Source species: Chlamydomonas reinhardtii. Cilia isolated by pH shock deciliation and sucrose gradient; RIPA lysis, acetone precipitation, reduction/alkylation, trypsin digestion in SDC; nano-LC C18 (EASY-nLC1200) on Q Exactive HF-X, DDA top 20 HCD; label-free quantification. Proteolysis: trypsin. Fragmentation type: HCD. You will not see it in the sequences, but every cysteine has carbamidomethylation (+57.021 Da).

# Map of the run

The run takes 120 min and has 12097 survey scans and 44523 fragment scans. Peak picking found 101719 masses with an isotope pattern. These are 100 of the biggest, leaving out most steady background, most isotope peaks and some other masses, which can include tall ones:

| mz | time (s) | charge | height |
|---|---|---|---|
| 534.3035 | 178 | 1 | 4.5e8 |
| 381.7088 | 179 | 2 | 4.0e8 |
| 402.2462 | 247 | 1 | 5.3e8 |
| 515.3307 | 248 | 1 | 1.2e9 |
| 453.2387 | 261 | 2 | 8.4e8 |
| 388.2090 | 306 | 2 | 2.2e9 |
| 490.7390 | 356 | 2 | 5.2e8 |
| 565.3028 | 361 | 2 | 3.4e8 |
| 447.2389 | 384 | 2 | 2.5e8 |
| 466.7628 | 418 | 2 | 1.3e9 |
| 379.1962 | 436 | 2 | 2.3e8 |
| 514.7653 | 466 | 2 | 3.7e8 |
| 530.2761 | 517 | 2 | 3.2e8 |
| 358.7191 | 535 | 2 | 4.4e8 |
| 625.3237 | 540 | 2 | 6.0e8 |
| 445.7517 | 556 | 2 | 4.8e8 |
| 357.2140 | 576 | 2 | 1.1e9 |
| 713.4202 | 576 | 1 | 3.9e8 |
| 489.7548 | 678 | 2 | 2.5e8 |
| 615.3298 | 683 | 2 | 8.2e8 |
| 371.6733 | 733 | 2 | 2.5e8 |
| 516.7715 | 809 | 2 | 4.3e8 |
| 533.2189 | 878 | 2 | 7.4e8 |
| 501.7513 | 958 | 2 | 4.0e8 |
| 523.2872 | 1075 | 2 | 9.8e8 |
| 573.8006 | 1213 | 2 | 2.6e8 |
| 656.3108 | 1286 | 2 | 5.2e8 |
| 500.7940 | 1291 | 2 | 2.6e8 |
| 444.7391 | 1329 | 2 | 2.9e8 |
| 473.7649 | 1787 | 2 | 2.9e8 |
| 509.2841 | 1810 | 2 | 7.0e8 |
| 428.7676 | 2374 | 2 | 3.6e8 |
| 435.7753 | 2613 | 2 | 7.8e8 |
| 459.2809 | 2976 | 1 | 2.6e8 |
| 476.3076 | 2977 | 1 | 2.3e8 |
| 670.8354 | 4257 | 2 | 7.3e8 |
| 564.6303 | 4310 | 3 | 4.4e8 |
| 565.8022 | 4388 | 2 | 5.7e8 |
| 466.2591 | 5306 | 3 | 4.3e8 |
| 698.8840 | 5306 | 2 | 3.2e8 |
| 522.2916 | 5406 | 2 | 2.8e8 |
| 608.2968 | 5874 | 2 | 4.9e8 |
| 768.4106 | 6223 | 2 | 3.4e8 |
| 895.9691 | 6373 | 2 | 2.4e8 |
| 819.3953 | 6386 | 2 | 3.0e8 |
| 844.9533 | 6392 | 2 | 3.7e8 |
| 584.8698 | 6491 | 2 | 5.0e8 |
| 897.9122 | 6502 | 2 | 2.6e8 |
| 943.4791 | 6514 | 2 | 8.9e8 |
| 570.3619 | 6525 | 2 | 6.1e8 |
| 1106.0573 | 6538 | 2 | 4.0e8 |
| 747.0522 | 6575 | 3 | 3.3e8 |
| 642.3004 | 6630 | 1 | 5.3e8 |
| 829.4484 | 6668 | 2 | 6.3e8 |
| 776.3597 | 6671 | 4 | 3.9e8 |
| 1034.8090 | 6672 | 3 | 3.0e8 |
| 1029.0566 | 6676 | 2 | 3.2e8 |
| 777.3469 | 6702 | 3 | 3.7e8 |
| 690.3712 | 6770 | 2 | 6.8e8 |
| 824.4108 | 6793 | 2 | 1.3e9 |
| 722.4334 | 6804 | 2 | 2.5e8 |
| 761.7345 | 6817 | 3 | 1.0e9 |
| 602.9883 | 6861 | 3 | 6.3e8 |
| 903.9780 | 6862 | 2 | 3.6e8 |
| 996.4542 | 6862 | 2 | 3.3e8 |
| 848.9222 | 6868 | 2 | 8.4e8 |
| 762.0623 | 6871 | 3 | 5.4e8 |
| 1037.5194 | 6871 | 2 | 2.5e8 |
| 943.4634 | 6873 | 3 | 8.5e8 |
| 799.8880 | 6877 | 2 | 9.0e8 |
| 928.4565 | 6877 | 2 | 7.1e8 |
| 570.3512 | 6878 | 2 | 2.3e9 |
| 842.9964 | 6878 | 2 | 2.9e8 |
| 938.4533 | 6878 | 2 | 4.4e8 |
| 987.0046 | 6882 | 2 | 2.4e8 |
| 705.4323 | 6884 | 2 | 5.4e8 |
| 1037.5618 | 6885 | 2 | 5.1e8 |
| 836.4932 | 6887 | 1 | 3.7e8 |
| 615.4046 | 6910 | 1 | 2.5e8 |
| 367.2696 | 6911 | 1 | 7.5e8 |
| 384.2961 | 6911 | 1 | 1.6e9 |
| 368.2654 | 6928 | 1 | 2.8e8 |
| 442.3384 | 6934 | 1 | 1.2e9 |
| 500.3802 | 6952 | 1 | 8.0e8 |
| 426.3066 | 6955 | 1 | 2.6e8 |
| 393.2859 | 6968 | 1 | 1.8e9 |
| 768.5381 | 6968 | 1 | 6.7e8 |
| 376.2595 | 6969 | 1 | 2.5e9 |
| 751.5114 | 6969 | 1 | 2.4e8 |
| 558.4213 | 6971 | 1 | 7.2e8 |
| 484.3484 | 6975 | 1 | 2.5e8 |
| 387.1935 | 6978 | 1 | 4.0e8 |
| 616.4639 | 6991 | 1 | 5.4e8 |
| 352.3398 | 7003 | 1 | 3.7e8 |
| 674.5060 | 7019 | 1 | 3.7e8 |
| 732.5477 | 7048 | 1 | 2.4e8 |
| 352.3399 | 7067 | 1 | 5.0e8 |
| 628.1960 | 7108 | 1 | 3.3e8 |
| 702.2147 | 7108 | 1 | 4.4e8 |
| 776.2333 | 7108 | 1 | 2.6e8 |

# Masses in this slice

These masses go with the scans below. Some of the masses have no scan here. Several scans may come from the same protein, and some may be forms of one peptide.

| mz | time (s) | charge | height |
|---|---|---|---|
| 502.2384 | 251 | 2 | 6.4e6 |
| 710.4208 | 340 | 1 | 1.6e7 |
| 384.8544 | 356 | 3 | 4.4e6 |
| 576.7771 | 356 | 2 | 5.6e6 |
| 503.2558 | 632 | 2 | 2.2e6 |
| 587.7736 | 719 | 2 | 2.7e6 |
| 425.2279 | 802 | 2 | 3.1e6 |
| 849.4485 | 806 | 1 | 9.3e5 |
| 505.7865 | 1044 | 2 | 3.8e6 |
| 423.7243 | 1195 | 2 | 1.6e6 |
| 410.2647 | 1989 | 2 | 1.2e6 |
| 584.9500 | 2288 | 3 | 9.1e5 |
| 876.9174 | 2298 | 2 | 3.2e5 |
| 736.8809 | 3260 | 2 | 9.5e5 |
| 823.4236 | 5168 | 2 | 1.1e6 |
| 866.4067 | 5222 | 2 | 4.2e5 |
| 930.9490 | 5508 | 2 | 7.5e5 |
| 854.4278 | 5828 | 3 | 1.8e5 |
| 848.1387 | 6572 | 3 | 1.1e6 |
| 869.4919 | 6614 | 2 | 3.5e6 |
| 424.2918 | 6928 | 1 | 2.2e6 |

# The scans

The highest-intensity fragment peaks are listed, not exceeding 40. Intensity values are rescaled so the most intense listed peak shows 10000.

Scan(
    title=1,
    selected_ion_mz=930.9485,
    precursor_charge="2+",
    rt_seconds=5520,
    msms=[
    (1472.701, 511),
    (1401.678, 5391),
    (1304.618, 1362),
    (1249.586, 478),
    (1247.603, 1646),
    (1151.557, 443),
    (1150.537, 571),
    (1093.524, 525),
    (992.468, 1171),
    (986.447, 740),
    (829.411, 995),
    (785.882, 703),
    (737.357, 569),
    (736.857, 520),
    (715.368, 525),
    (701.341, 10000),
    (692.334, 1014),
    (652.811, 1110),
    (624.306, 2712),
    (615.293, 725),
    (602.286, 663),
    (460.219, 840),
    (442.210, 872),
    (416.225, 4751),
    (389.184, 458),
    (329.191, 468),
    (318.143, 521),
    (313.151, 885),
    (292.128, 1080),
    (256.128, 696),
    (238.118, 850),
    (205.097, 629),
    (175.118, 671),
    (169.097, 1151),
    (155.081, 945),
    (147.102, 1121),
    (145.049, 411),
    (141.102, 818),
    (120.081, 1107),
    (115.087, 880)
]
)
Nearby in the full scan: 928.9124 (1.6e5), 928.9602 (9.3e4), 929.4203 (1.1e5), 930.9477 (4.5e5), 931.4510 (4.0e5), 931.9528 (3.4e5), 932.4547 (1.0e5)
Peaks accounted for: immonium F (120.08) | int. PA-CO (141.10) | int. PG (155.08) | int. PA (169.10) | y1 (175.12) | b2 (205.10) | int. SPA-H2O (238.12) | int. SPA (256.13) | b3 (292.13) | int. GSPA (313.15) | y3 (329.19) | b4 (389.18) | y4 (416.23) | b5-H2O (442.21) | b5 (460.22) | y6 (602.29) | y12-H2O++ (615.29) | y12++ (624.31) | y13++ (652.81) | y14-H2O++ (692.33) | y14++ (701.34) | y7 (715.37) | y15++ (736.86) | y15++ isotope (737.36) | y8 (829.41) | y9 (992.47) | y10 (1093.52) | y11 (1150.54) | y12 (1247.60) | y13 (1304.62) | y14 (1401.68) | y15 (1472.70)
Leading candidate: FGSPAPGPGTYNLADSGPR - 0.99

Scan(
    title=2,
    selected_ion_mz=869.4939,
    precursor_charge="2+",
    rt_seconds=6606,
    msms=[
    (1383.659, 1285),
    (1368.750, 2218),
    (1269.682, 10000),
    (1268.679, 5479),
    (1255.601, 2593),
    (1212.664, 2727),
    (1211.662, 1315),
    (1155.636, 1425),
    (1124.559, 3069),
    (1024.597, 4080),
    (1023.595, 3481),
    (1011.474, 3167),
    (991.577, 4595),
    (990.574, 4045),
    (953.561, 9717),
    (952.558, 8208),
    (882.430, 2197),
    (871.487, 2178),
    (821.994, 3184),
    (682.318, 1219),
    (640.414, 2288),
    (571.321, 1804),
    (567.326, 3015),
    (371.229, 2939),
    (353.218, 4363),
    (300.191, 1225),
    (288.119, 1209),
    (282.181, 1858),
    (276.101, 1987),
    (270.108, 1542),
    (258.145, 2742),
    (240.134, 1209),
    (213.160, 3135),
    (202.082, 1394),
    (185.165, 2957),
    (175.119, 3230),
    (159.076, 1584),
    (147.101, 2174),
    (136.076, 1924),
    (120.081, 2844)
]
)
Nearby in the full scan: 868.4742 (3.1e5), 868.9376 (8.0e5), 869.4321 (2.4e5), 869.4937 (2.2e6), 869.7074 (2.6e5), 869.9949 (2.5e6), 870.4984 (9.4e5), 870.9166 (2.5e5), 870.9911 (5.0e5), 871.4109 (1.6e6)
Peaks accounted for: y1 (175.12) | a2 (185.17) | b2 (213.16) | int. VSA-H2O (240.13) | int. VSA (258.15) | b3-H2O (282.18) | b3 (300.19) | b4-H2O (353.22) | b4 (371.23) | y6 (640.41) | y9 (952.56) | y9 isotope (953.56) | y10 (1023.60) | y10 isotope (1024.60) | y12 (1211.66) | y13 (1268.68)
Leading candidate: LVSAVGGMAPSQPALALR - 0.90

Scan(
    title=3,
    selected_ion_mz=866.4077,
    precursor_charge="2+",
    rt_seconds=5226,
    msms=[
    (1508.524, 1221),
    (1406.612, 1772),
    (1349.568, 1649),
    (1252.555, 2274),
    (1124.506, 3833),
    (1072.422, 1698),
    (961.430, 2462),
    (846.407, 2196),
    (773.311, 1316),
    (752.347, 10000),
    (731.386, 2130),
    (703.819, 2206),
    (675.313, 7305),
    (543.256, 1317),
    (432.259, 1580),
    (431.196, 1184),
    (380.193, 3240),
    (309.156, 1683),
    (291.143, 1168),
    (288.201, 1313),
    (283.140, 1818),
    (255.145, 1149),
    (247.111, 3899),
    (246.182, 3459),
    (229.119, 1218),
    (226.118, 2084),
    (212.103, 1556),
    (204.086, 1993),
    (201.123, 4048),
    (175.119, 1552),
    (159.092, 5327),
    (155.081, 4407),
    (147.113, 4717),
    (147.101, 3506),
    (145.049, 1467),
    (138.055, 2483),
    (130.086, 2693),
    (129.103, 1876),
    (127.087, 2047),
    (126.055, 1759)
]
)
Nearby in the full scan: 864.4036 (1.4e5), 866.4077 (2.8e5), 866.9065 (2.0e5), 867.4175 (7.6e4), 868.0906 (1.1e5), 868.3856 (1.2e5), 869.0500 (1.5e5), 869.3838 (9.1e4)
Peaks accounted for: int. PG-CO (127.09) | y1-H2O (129.10) | y1-NH3 (130.09) | y1 (147.11) | int. PG (155.08) | immonium W (159.09) | a2 (201.12) | int. GPG (212.10) | int. PGA (226.12) | b2 (229.12) | y2 (246.18) | int. GPGA (283.14) | int. PGPG (309.16) | int. PGPGA (380.19) | y3 (432.26) | int. PGPGAY (543.26) | y12++ (675.31) | y13++ (703.82) | y6 (731.39) | y14++ (752.35) | y7 (846.41) | y8 (961.43) | y9 (1124.51) | y11 (1252.56) | y13 (1406.61)
Leading candidate: EVPGPGAYDDGNQWVK - 0.99

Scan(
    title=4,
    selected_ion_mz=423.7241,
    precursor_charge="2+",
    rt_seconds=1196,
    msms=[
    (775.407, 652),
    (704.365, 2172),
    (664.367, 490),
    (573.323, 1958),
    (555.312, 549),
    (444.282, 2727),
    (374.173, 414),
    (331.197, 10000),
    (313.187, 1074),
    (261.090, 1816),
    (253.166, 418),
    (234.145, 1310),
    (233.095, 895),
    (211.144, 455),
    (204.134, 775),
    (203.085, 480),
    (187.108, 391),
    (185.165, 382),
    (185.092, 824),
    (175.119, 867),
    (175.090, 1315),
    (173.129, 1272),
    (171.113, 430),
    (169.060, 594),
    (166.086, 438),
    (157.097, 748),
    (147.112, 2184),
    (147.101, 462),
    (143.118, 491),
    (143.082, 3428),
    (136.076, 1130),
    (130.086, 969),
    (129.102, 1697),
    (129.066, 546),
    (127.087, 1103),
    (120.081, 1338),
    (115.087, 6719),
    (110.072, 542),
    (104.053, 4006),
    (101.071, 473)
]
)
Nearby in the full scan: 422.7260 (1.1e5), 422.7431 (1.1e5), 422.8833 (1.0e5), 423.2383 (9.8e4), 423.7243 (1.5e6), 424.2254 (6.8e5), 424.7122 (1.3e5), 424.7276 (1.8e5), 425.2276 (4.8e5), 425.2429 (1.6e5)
Peaks accounted for: immonium M (104.05) | a2 (115.09) | y1-H2O (129.10) | y1-NH3 (130.09) | b2 (143.08) | y1 (147.11) | int. PS-CO (157.10) | int. AM-CO (175.09) | int. PS (185.09) | int. AM (203.09) | int. LP (211.14) | int. ME-CO (233.10) | y2 (234.15) | int. ME (261.09) | y3-H2O (313.19) | y3 (331.20) | int. MEL (374.17) | y4 (444.28) | y5-H2O (555.31) | y5 (573.32) | y6 (704.37) | y7 (775.41)
Leading candidate: AAMELPSK - 0.99

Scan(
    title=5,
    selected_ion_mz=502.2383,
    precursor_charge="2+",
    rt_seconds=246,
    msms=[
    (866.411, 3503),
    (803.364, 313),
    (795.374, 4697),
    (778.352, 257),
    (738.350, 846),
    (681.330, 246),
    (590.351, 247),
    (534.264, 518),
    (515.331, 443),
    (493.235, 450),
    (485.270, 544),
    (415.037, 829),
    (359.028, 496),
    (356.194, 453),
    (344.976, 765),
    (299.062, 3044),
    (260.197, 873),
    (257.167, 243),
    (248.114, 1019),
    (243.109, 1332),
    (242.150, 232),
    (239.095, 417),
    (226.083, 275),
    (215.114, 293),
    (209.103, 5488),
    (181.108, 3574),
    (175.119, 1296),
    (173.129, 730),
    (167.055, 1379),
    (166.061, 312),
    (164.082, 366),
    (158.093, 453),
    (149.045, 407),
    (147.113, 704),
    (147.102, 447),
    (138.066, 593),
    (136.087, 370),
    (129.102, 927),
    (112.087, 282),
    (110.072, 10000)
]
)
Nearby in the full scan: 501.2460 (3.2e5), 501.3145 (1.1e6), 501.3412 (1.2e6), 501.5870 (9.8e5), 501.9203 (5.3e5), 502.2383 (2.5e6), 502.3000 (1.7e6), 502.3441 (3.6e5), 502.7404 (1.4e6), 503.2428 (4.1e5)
Peaks accounted for: immonium H (110.07) | immonium R-NH3 (112.09) | y1-NH3 (158.09) | y1 (175.12) | a2 (181.11) | b2 (209.10) | y2-NH3 (215.11) | b3-H2O (248.11) | precursor-H2O++ (493.24) | y6 (534.26) | y7 (681.33) | y8 (738.35) | y9-NH3 (778.35) | y9 (795.37) | y10 (866.41)
Leading candidate: HAGGFGGSTGR - 0.99

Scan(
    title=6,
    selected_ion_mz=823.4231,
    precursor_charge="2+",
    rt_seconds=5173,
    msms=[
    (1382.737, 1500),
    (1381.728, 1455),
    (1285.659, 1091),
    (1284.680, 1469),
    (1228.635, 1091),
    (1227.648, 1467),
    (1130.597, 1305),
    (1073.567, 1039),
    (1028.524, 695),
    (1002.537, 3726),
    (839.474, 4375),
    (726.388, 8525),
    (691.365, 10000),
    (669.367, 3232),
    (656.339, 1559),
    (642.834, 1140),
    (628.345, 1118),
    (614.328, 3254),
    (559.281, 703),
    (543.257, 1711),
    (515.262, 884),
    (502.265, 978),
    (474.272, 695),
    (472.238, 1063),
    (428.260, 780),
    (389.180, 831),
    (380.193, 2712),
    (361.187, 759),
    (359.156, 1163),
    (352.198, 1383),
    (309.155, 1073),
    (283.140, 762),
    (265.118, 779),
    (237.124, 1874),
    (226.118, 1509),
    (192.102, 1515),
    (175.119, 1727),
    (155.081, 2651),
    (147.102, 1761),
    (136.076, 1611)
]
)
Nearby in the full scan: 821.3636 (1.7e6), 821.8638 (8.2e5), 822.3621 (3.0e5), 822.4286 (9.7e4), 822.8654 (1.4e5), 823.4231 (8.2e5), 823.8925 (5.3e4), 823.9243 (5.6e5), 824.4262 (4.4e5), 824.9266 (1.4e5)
Peaks accounted for: immonium Y (136.08) | int. PG (155.08) | y1 (175.12) | int. PGA (226.12) | a2 (237.12) | b2 (265.12) | int. GPGA (283.14) | int. PGPG (309.16) | int. PGPGA (380.19) | int. PGAY (389.18) | y4 (428.26) | int. PGAYL (502.27) | int. PGPGAY (543.26) | y13++ (614.33) | y14++ (642.83) | y7 (669.37) | y15++ (691.37) | y8 (726.39) | y9 (839.47) | y10 (1002.54) | y11 (1073.57) | y12 (1130.60) | y13 (1227.65) | y14 (1284.68) | y15 (1381.73) | y15 isotope (1382.74)
Leading candidate: YTPGPGAYLGPGSGPVR - 0.99

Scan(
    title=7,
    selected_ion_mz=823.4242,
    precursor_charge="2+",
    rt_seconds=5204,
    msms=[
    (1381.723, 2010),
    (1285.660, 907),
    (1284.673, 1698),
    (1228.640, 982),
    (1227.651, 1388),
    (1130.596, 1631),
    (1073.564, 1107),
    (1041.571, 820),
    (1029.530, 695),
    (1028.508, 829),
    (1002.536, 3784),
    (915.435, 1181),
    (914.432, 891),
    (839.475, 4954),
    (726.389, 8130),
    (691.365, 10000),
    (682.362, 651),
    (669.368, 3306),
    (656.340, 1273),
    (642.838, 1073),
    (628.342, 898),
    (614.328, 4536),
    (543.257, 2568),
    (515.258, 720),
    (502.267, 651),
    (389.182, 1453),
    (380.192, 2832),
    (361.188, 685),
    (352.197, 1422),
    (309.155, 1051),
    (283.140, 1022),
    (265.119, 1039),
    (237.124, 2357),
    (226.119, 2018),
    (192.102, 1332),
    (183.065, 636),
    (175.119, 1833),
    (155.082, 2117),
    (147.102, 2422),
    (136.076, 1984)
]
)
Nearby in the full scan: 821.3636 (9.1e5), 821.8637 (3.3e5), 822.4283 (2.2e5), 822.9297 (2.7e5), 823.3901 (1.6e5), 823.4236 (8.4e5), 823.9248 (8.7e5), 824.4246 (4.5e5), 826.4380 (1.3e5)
The same precursor as scan 6. Recurring here: scan 6's y10, y12, y13, y13++, y14, y14++, y15 and y15++.
Peaks accounted for: immonium Y (136.08) | int. PG (155.08) | y1 (175.12) | int. PGA (226.12) | a2 (237.12) | b2 (265.12) | int. GPGA (283.14) | int. PGPG (309.16) | int. PGPGA (380.19) | int. PGAY (389.18) | int. PGAYL (502.27) | int. PGPGAY (543.26) | y13++ (614.33) | y14++ (642.84) | y7 (669.37) | y15-H2O++ (682.36) | y15++ (691.37) | y8 (726.39) | y9 (839.48) | y10 (1002.54) | y12 (1130.60) | y13 (1227.65) | y14 (1284.67) | y15 (1381.72)
Leading candidate: YTPGPGAYLGPGSGPVR - 0.99

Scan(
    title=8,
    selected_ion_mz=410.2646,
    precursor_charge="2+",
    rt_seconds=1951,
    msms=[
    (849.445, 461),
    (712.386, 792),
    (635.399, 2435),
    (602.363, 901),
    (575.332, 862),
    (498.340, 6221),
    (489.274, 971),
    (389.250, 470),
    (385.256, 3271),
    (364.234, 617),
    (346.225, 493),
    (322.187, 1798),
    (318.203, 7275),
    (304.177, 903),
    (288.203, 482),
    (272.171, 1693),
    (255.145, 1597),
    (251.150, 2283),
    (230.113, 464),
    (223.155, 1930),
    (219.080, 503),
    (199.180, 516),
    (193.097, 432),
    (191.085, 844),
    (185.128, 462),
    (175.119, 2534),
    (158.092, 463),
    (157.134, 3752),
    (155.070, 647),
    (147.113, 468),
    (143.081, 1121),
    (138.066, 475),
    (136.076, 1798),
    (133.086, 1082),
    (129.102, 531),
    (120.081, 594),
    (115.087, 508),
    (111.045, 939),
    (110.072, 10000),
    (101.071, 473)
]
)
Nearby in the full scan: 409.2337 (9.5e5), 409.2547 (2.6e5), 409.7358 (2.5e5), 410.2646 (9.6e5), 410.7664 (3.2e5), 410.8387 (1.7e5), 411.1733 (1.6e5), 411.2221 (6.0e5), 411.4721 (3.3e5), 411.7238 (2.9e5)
Peaks accounted for: immonium H (110.07) | a2 (157.13) | y1-NH3 (158.09) | y1 (175.12) | b2 (185.13) | int. LH-CO (223.16) | int. LH (251.15) | y2-NH3 (255.15) | y2 (272.17) | b3-H2O (304.18) | y5++ (318.20) | b3 (322.19) | int. LHL (364.23) | y3 (385.26) | y4 (498.34) | y5 (635.40)
Leading candidate: ALHLLPR - 0.80
Probably co-isolated: LPTQQPQHHWTLR/4 at m/z 411.22, with y2 (288.20) | y3 (389.25) | y4 (575.33) | y5 (712.39) | y6 (849.45)

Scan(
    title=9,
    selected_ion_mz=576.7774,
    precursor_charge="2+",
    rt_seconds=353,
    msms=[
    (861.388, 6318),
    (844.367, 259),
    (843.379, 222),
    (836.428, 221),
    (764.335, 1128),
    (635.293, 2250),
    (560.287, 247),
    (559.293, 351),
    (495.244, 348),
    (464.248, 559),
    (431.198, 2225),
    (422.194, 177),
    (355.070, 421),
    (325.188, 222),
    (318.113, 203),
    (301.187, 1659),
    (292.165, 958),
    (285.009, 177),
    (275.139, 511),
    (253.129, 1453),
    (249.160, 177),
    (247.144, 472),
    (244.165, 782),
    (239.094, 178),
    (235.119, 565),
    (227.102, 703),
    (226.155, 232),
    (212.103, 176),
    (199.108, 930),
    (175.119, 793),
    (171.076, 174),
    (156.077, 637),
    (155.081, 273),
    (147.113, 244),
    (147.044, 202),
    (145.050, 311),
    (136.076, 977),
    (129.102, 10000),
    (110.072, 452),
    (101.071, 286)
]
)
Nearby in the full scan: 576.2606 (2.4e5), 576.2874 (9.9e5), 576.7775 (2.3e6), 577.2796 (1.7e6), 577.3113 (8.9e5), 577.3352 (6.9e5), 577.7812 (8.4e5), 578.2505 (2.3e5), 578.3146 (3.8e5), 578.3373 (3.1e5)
Peaks accounted for: immonium Y (136.08) | y1 (175.12) | int. PE-CO (199.11) | int. KP (226.16) | int. PE (227.10) | b2-NH3 (275.14) | b2 (292.17) | y9-H2O++ (422.19) | y9++ (431.20) | y10++ (495.24) | y7 (635.29) | y8 (764.34) | y9-H2O (843.38) | y9-NH3 (844.37) | y9 (861.39)
Leading candidate: YKPEGGSGMAR - 0.95

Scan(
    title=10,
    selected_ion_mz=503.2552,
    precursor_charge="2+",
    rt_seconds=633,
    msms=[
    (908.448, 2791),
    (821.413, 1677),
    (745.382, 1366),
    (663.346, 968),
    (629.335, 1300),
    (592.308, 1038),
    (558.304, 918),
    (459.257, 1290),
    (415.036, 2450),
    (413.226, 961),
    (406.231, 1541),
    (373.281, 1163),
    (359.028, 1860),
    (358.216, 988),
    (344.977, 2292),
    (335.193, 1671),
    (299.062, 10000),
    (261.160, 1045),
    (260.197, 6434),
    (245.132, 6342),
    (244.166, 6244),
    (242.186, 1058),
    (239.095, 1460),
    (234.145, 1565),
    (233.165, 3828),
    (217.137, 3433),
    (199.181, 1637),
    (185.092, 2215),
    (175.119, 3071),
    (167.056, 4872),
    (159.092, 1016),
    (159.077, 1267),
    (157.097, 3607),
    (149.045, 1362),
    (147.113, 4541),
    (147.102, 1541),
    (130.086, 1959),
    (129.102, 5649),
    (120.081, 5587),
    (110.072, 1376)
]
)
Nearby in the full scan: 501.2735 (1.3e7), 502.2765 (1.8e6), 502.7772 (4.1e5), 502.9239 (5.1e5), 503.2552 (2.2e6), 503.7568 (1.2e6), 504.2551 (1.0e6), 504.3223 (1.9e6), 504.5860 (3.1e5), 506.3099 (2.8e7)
Peaks accounted for: y1-H2O (129.10) | y1-NH3 (130.09) | y1 (147.11) | a2 (157.10) | immonium W (159.09) | b2 (185.09) | y2 (234.15) | y3 (335.19) | y4 (406.23) | y5 (592.31) | y6 (663.35) | y8 (821.41) | y9 (908.45)
Leading candidate: PSGTAWATSK - 0.99

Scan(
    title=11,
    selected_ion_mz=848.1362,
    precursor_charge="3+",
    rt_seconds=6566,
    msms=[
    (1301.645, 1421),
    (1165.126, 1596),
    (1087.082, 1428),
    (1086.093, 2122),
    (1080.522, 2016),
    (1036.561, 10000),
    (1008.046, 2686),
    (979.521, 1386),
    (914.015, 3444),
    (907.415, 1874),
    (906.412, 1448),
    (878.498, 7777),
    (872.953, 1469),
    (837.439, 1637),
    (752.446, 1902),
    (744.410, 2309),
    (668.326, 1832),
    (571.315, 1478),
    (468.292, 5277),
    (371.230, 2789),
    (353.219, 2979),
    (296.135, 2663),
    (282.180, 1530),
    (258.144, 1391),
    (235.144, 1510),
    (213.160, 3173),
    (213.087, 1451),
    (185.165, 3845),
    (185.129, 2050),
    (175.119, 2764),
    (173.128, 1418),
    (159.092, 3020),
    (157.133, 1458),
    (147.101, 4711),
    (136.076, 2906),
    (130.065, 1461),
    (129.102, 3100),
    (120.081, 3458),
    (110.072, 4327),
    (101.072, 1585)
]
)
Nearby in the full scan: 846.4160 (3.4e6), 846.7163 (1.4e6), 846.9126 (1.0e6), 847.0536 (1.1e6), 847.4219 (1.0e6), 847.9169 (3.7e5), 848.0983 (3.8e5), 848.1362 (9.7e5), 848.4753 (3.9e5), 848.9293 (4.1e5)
Peaks accounted for: immonium Q (101.07) | int. AL-CO (157.13) | y1 (175.12) | int. AL (185.13) | a2 (185.17) | b2 (213.16) | int. VSA (258.14) | b3-H2O (282.18) | b4-H2O (353.22) | b4 (371.23) | y17++ (878.50) | y18++ (914.02) | y20++ (1008.05) | b22++ (1036.56) | y22++ (1086.09) | b23++ (1087.08) | y24++ (1165.13)
Leading candidate: LVSAVGGMAPSQPALALRPAPSTPPR selected as M+1 - 0.90

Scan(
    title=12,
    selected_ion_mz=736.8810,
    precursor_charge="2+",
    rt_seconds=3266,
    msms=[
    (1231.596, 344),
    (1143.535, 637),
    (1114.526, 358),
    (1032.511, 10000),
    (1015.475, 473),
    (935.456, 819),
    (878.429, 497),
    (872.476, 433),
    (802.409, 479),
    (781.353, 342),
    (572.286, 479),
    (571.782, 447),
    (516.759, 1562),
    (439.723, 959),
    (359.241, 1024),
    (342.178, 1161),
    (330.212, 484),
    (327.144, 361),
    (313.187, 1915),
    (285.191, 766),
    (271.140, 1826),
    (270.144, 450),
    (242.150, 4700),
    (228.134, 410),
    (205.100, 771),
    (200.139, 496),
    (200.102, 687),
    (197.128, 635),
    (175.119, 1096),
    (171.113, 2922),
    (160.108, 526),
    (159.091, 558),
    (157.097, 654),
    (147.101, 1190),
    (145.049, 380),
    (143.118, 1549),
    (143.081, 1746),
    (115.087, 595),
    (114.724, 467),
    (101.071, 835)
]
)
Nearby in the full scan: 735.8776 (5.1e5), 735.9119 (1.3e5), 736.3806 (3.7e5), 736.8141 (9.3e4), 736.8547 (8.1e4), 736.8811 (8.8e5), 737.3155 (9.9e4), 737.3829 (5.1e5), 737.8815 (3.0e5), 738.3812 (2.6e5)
Peaks accounted for: immonium Q (101.07) | int. AA-CO (115.09) | int. AA (143.08) | a2 (143.12) | b2 (171.11) | y1 (175.12) | int. AQ (200.10) | b3 (242.15) | int. AAQ (271.14) | a4 (285.19) | b4 (313.19) | y3 (359.24) | y8++ (439.72) | y10++ (516.76) | y11-H2O++ (571.78) | y11-H2O++ isotope (572.29) | y8 (878.43) | y9 (935.46) | y10-NH3 (1015.48) | y10 (1032.51) | y11-NH3 (1143.54) | y12 (1231.60)
Leading candidate: AVAAQPGPGSYDLAR - 0.99

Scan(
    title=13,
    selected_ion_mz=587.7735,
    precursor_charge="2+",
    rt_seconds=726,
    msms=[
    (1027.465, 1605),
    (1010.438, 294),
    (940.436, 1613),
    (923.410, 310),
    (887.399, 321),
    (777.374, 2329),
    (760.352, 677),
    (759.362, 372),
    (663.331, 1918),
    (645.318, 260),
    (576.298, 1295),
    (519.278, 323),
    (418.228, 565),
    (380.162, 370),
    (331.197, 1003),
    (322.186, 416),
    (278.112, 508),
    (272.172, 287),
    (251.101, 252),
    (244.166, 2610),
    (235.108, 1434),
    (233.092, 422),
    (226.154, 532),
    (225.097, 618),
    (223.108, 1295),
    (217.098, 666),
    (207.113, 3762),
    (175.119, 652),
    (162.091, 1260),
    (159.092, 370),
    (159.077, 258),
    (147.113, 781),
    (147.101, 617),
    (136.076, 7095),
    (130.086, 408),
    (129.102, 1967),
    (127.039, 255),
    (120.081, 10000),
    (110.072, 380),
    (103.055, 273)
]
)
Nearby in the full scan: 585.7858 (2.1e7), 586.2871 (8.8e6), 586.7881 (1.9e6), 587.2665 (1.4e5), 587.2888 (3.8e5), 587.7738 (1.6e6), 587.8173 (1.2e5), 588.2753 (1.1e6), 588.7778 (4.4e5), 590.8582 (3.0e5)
Peaks accounted for: immonium F (120.08) | y1-H2O (129.10) | y1-NH3 (130.09) | immonium Y (136.08) | y1 (147.11) | int. GT (159.08) | a2 (207.11) | b2-H2O (217.10) | int. SY-CO (223.11) | y2-H2O (226.15) | int. SY-H2O (233.09) | b2 (235.11) | y2 (244.17) | int. SY (251.10) | int. YN (278.11) | y3 (331.20) | b3-H2O (380.16) | y4 (418.23) | y5 (519.28) | y6 (576.30) | y7-H2O (645.32) | y7 (663.33) | y8-H2O (759.36) | y8-NH3 (760.35) | y8 (777.37) | y9-NH3 (923.41) | y9 (940.44) | y10 (1027.47)
Leading candidate: FSYNSGTSSPK - 0.99

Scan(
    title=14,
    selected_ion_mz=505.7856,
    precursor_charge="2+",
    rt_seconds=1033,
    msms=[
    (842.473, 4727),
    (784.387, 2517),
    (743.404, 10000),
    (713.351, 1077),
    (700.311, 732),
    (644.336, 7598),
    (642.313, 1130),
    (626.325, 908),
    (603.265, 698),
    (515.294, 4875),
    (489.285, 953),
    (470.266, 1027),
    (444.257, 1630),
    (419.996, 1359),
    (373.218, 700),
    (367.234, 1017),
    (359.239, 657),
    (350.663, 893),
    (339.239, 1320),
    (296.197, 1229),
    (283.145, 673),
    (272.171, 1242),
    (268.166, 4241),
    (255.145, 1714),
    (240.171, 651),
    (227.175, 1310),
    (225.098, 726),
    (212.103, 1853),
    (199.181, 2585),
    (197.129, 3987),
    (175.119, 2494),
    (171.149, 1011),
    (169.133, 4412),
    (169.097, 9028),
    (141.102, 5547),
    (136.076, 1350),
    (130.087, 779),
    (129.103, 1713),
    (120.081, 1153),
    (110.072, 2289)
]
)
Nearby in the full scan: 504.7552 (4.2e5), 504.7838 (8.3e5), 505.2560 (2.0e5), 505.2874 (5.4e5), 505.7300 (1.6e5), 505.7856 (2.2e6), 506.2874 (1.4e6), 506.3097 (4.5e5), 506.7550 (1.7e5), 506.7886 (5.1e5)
Peaks accounted for: a2 (141.10) | b2 (169.10) | int. PV-CO (169.13) | y1 (175.12) | int. PV (197.13) | a3 (240.17) | y2-NH3 (255.15) | b3 (268.17) | y2 (272.17) | int. PVV (296.20) | a4 (339.24) | b4 (367.23) | y3 (373.22) | y4 (444.26) | y9++ (470.27) | y5 (515.29) | y6-H2O (626.33) | y6 (644.34) | y7 (743.40) | y8 (842.47)
Leading candidate: APVVEAATPR - 0.99

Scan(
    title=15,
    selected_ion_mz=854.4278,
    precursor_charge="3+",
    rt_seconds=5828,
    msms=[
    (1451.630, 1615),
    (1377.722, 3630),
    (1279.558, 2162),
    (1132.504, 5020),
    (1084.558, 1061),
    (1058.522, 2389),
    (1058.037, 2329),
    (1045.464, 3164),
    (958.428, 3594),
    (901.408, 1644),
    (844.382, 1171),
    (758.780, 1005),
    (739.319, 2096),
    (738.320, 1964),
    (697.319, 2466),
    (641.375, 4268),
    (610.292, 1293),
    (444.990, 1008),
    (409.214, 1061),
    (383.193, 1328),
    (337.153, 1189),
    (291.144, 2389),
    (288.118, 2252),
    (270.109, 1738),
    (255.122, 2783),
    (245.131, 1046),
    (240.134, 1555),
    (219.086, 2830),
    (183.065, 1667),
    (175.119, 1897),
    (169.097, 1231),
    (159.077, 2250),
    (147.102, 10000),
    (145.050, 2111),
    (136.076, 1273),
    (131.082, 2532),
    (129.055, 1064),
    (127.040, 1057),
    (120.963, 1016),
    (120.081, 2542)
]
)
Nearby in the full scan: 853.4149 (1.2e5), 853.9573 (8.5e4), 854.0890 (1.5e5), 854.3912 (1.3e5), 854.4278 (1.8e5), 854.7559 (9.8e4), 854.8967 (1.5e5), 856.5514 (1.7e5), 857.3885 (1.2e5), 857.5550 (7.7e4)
Peaks accounted for: a2 (131.08) | immonium Y (136.08) | b2 (159.08) | y1 (175.12) | b3-H2O (270.11) | b3 (288.12) | y7 (641.38) | b8 (697.32) | y22++ (1058.04) | y12 (1084.56)
Leading candidate: SAEASPGPGEYHPPVVTAGDPAGAGLR selected as M+1 - 0.85

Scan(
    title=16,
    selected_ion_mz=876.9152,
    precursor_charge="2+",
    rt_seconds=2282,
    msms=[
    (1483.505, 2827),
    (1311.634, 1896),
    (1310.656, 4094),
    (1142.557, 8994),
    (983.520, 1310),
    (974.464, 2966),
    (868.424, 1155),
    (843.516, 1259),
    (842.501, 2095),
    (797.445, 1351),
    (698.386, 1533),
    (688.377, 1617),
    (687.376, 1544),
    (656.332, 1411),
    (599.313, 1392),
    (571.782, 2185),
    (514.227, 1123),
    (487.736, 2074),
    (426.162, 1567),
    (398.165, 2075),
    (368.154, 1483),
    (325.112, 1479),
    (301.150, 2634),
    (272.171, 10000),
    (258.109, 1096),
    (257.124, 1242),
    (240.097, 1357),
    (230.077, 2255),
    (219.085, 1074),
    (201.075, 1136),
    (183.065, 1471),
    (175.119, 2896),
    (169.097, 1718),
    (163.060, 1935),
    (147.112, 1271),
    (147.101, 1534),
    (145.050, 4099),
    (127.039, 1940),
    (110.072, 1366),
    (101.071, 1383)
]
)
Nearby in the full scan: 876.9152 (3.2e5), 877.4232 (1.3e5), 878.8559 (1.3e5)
Peaks accounted for: immonium H (110.07) | y1 (175.12) | b3 (230.08) | b5-NH3 (426.16) | y8++ (487.74) | y10++ (571.78) | y8 (974.46) | y10 (1142.56) | y12 (1310.66)
Leading candidate: GGDVNPAPAPFHTSTER - 0.90

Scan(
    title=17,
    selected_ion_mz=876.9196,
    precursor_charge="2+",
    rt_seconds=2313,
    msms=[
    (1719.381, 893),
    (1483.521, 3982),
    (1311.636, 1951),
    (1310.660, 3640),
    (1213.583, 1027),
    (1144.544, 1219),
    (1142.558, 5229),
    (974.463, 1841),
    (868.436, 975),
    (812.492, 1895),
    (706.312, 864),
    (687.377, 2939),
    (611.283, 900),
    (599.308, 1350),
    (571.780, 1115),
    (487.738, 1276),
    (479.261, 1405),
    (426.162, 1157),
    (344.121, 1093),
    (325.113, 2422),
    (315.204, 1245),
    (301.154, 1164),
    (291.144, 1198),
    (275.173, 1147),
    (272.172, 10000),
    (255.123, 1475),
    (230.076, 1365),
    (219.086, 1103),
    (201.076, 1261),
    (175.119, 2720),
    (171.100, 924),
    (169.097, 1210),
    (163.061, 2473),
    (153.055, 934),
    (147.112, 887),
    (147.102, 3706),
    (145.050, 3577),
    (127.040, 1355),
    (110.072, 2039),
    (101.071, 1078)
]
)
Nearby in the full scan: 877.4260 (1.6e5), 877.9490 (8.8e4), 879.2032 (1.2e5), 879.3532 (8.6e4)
Same precursor as scan 16. Shared peaks include scan 16's b3, y1, y8, y8++, y10, y10++ and y12.
Peaks accounted for: immonium H (110.07) | y1 (175.12) | b3 (230.08) | b5-NH3 (426.16) | y8++ (487.74) | y10++ (571.78) | b7 (611.28) | y8 (974.46) | y10 (1142.56) | y11 (1213.58) | y12 (1310.66)
Leading candidate: GGDVNPAPAPFHTSTER - 0.90

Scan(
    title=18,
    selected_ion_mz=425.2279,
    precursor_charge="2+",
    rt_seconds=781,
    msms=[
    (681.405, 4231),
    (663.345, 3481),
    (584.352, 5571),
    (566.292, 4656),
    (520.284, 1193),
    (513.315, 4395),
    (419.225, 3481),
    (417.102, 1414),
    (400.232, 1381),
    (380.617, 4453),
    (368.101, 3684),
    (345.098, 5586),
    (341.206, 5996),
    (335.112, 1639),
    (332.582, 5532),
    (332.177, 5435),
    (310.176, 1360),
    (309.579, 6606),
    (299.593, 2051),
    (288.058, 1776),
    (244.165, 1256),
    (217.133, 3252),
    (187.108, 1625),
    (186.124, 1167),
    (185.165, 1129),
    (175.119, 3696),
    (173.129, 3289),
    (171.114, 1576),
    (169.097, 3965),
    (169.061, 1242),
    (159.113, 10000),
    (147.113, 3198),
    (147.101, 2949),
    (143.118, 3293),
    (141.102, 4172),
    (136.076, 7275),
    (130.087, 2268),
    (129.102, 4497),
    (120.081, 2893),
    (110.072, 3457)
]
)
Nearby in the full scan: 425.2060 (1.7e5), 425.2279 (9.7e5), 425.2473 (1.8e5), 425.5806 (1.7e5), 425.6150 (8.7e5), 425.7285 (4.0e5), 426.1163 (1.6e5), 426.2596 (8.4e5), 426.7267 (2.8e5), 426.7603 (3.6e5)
Peaks accounted for: immonium F (120.08) | y1-H2O (129.10) | y1-NH3 (130.09) | y1 (147.11) | a2 (159.11) | b2-H2O (169.10) | b2 (187.11) | y7++ (332.18) | y5 (419.23) | y6 (566.29) | y7 (663.35)
Leading candidate: SVPFGSGAK - 0.99

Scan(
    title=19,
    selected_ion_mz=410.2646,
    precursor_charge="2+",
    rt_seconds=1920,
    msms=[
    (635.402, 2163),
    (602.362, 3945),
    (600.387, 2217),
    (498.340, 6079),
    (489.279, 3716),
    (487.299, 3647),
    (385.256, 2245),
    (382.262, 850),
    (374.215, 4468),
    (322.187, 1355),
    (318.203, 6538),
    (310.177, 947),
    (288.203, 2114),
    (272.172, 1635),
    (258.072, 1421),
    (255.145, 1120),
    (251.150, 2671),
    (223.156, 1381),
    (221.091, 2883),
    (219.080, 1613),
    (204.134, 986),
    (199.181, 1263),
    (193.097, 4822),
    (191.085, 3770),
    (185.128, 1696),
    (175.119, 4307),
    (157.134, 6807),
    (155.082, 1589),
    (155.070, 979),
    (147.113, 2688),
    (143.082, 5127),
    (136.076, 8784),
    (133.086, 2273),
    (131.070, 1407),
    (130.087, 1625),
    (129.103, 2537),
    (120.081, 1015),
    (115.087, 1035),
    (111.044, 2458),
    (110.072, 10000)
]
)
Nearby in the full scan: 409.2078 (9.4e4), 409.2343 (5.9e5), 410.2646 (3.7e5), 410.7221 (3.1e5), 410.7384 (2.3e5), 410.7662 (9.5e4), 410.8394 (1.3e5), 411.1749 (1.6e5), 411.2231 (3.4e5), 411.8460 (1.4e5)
Peaks accounted for: immonium H (110.07) | a2 (157.13) | y1 (175.12) | b2 (185.13) | y2-NH3 (255.15) | y2 (272.17) | y5++ (318.20) | b3 (322.19) | y3 (385.26) | y4 (498.34) | y5 (635.40)
Leading candidate: ALHLLPR - 0.75

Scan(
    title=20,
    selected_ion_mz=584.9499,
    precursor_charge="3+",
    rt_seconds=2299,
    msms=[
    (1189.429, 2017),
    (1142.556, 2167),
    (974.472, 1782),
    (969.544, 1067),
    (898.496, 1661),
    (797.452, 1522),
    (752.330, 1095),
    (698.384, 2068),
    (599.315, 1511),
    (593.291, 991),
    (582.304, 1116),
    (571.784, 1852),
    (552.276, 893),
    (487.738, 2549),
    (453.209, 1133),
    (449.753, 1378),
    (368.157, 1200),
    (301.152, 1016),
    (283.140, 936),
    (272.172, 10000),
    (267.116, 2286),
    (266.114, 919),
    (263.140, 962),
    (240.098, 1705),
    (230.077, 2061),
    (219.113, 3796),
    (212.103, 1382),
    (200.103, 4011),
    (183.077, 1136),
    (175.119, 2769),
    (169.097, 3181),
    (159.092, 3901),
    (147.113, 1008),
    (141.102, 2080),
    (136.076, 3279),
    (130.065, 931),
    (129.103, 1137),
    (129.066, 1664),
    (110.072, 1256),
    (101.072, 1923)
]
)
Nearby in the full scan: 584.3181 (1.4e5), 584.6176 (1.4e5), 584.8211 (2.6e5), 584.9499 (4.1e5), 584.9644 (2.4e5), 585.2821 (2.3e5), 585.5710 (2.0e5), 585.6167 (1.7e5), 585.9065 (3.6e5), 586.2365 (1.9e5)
Same neutral mass as scan 17, at another charge and at about the same time. The peaks in common include scan 17's b3, y1, y8, y8++, y10 and y10++.
Peaks accounted for: immonium H (110.07) | y1 (175.12) | b3 (230.08) | y8++ (487.74) | y10++ (571.78) | y5 (593.29) | y8 (974.47) | y10 (1142.56)
Leading candidate: GGDVNPAPAPFHTSTER - 0.90

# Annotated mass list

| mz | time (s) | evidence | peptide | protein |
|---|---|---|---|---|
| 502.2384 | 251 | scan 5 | HAGGFGGSTGR | Uncharacterized protein (A0A2K3DFZ1) |
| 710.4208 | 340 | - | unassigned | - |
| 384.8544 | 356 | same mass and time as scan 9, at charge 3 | YKPEGGSGMAR | Uncharacterized protein (A0A2K3DFZ1) |
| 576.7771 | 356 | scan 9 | YKPEGGSGMAR | Uncharacterized protein (A0A2K3DFZ1) |
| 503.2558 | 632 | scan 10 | PSGTAWATSK | Uncharacterized protein (A0A2K3DFZ1) |
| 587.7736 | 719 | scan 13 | FSYNSGTSSPK | Uncharacterized protein (A0A2K3DFZ1) |
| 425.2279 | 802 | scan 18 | SVPFGSGAK | Uncharacterized protein (A0A2K3DFZ1) |
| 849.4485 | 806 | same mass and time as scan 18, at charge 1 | SVPFGSGAK | Uncharacterized protein (A0A2K3DFZ1) |
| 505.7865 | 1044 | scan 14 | APVVEAATPR | Abnormal spindle-like microcephaly-associated protein ASH domain-containing protein (A0A2K3DLJ2) |
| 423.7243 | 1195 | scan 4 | AAMELPSK | Uncharacterized protein (A0A2K3DFZ1) |
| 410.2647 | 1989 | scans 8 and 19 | ALHLLPR (uncertain) | Uncharacterized protein (A0A2K3DFZ1), if the peptide is right |
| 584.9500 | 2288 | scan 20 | GGDVNPAPAPFHTSTER | Uncharacterized protein (A0A2K3DFZ1) |
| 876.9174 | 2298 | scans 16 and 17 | GGDVNPAPAPFHTSTER | Uncharacterized protein (A0A2K3DFZ1) |
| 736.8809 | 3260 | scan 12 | AVAAQPGPGSYDLAR | Uncharacterized protein (A0A2K3DFZ1) |
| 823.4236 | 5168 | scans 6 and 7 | YTPGPGAYLGPGSGPVR | Uncharacterized protein (A0A2K3DFZ1) |
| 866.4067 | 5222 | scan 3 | EVPGPGAYDDGNQWVK | Uncharacterized protein (A0A2K3DFZ1) |
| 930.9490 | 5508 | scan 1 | FGSPAPGPGTYNLADSGPR | Uncharacterized protein (A0A2K3DFZ1) |
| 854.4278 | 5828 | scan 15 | SAEASPGPGEYHPPVVTAGDPAGAGLR selected as M+1 | Uncharacterized protein (A0A2K3DFZ1) |
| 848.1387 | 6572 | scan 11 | LVSAVGGMAPSQPALALRPAPSTPPR selected as M+1 | Abnormal spindle-like microcephaly-associated protein ASH domain-containing protein (A0A2K3DLJ2) |
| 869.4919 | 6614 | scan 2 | LVSAVGGMAPSQPALALR | Abnormal spindle-like microcephaly-associated protein ASH domain-containing protein (A0A2K3DLJ2) |
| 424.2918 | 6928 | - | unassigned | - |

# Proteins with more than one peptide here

- Scans 1, 3, 4, 5, 6, 7, 9, 10, 12, 13, 15, 16, 17, 18 and 20: 12 peptides of Uncharacterized protein (CHLRE_09g415650v5, A0A2K3DFZ1). These scans cover residues 23-54, 106-121, 126-136, 200-209, 216-234, 271-297, 404-425, 530-538, 540-547 and 588-604 of its 613 residues. Scans 8 and 19 may belong here too.
- Scans 2, 11 and 14: 3 peptides of Abnormal spindle-like microcephaly-associated protein ASH domain-containing protein (CHLRE_07g354551v5, A0A2K3DLJ2). These scans cover residues 2143-2178 of its 2257 residues.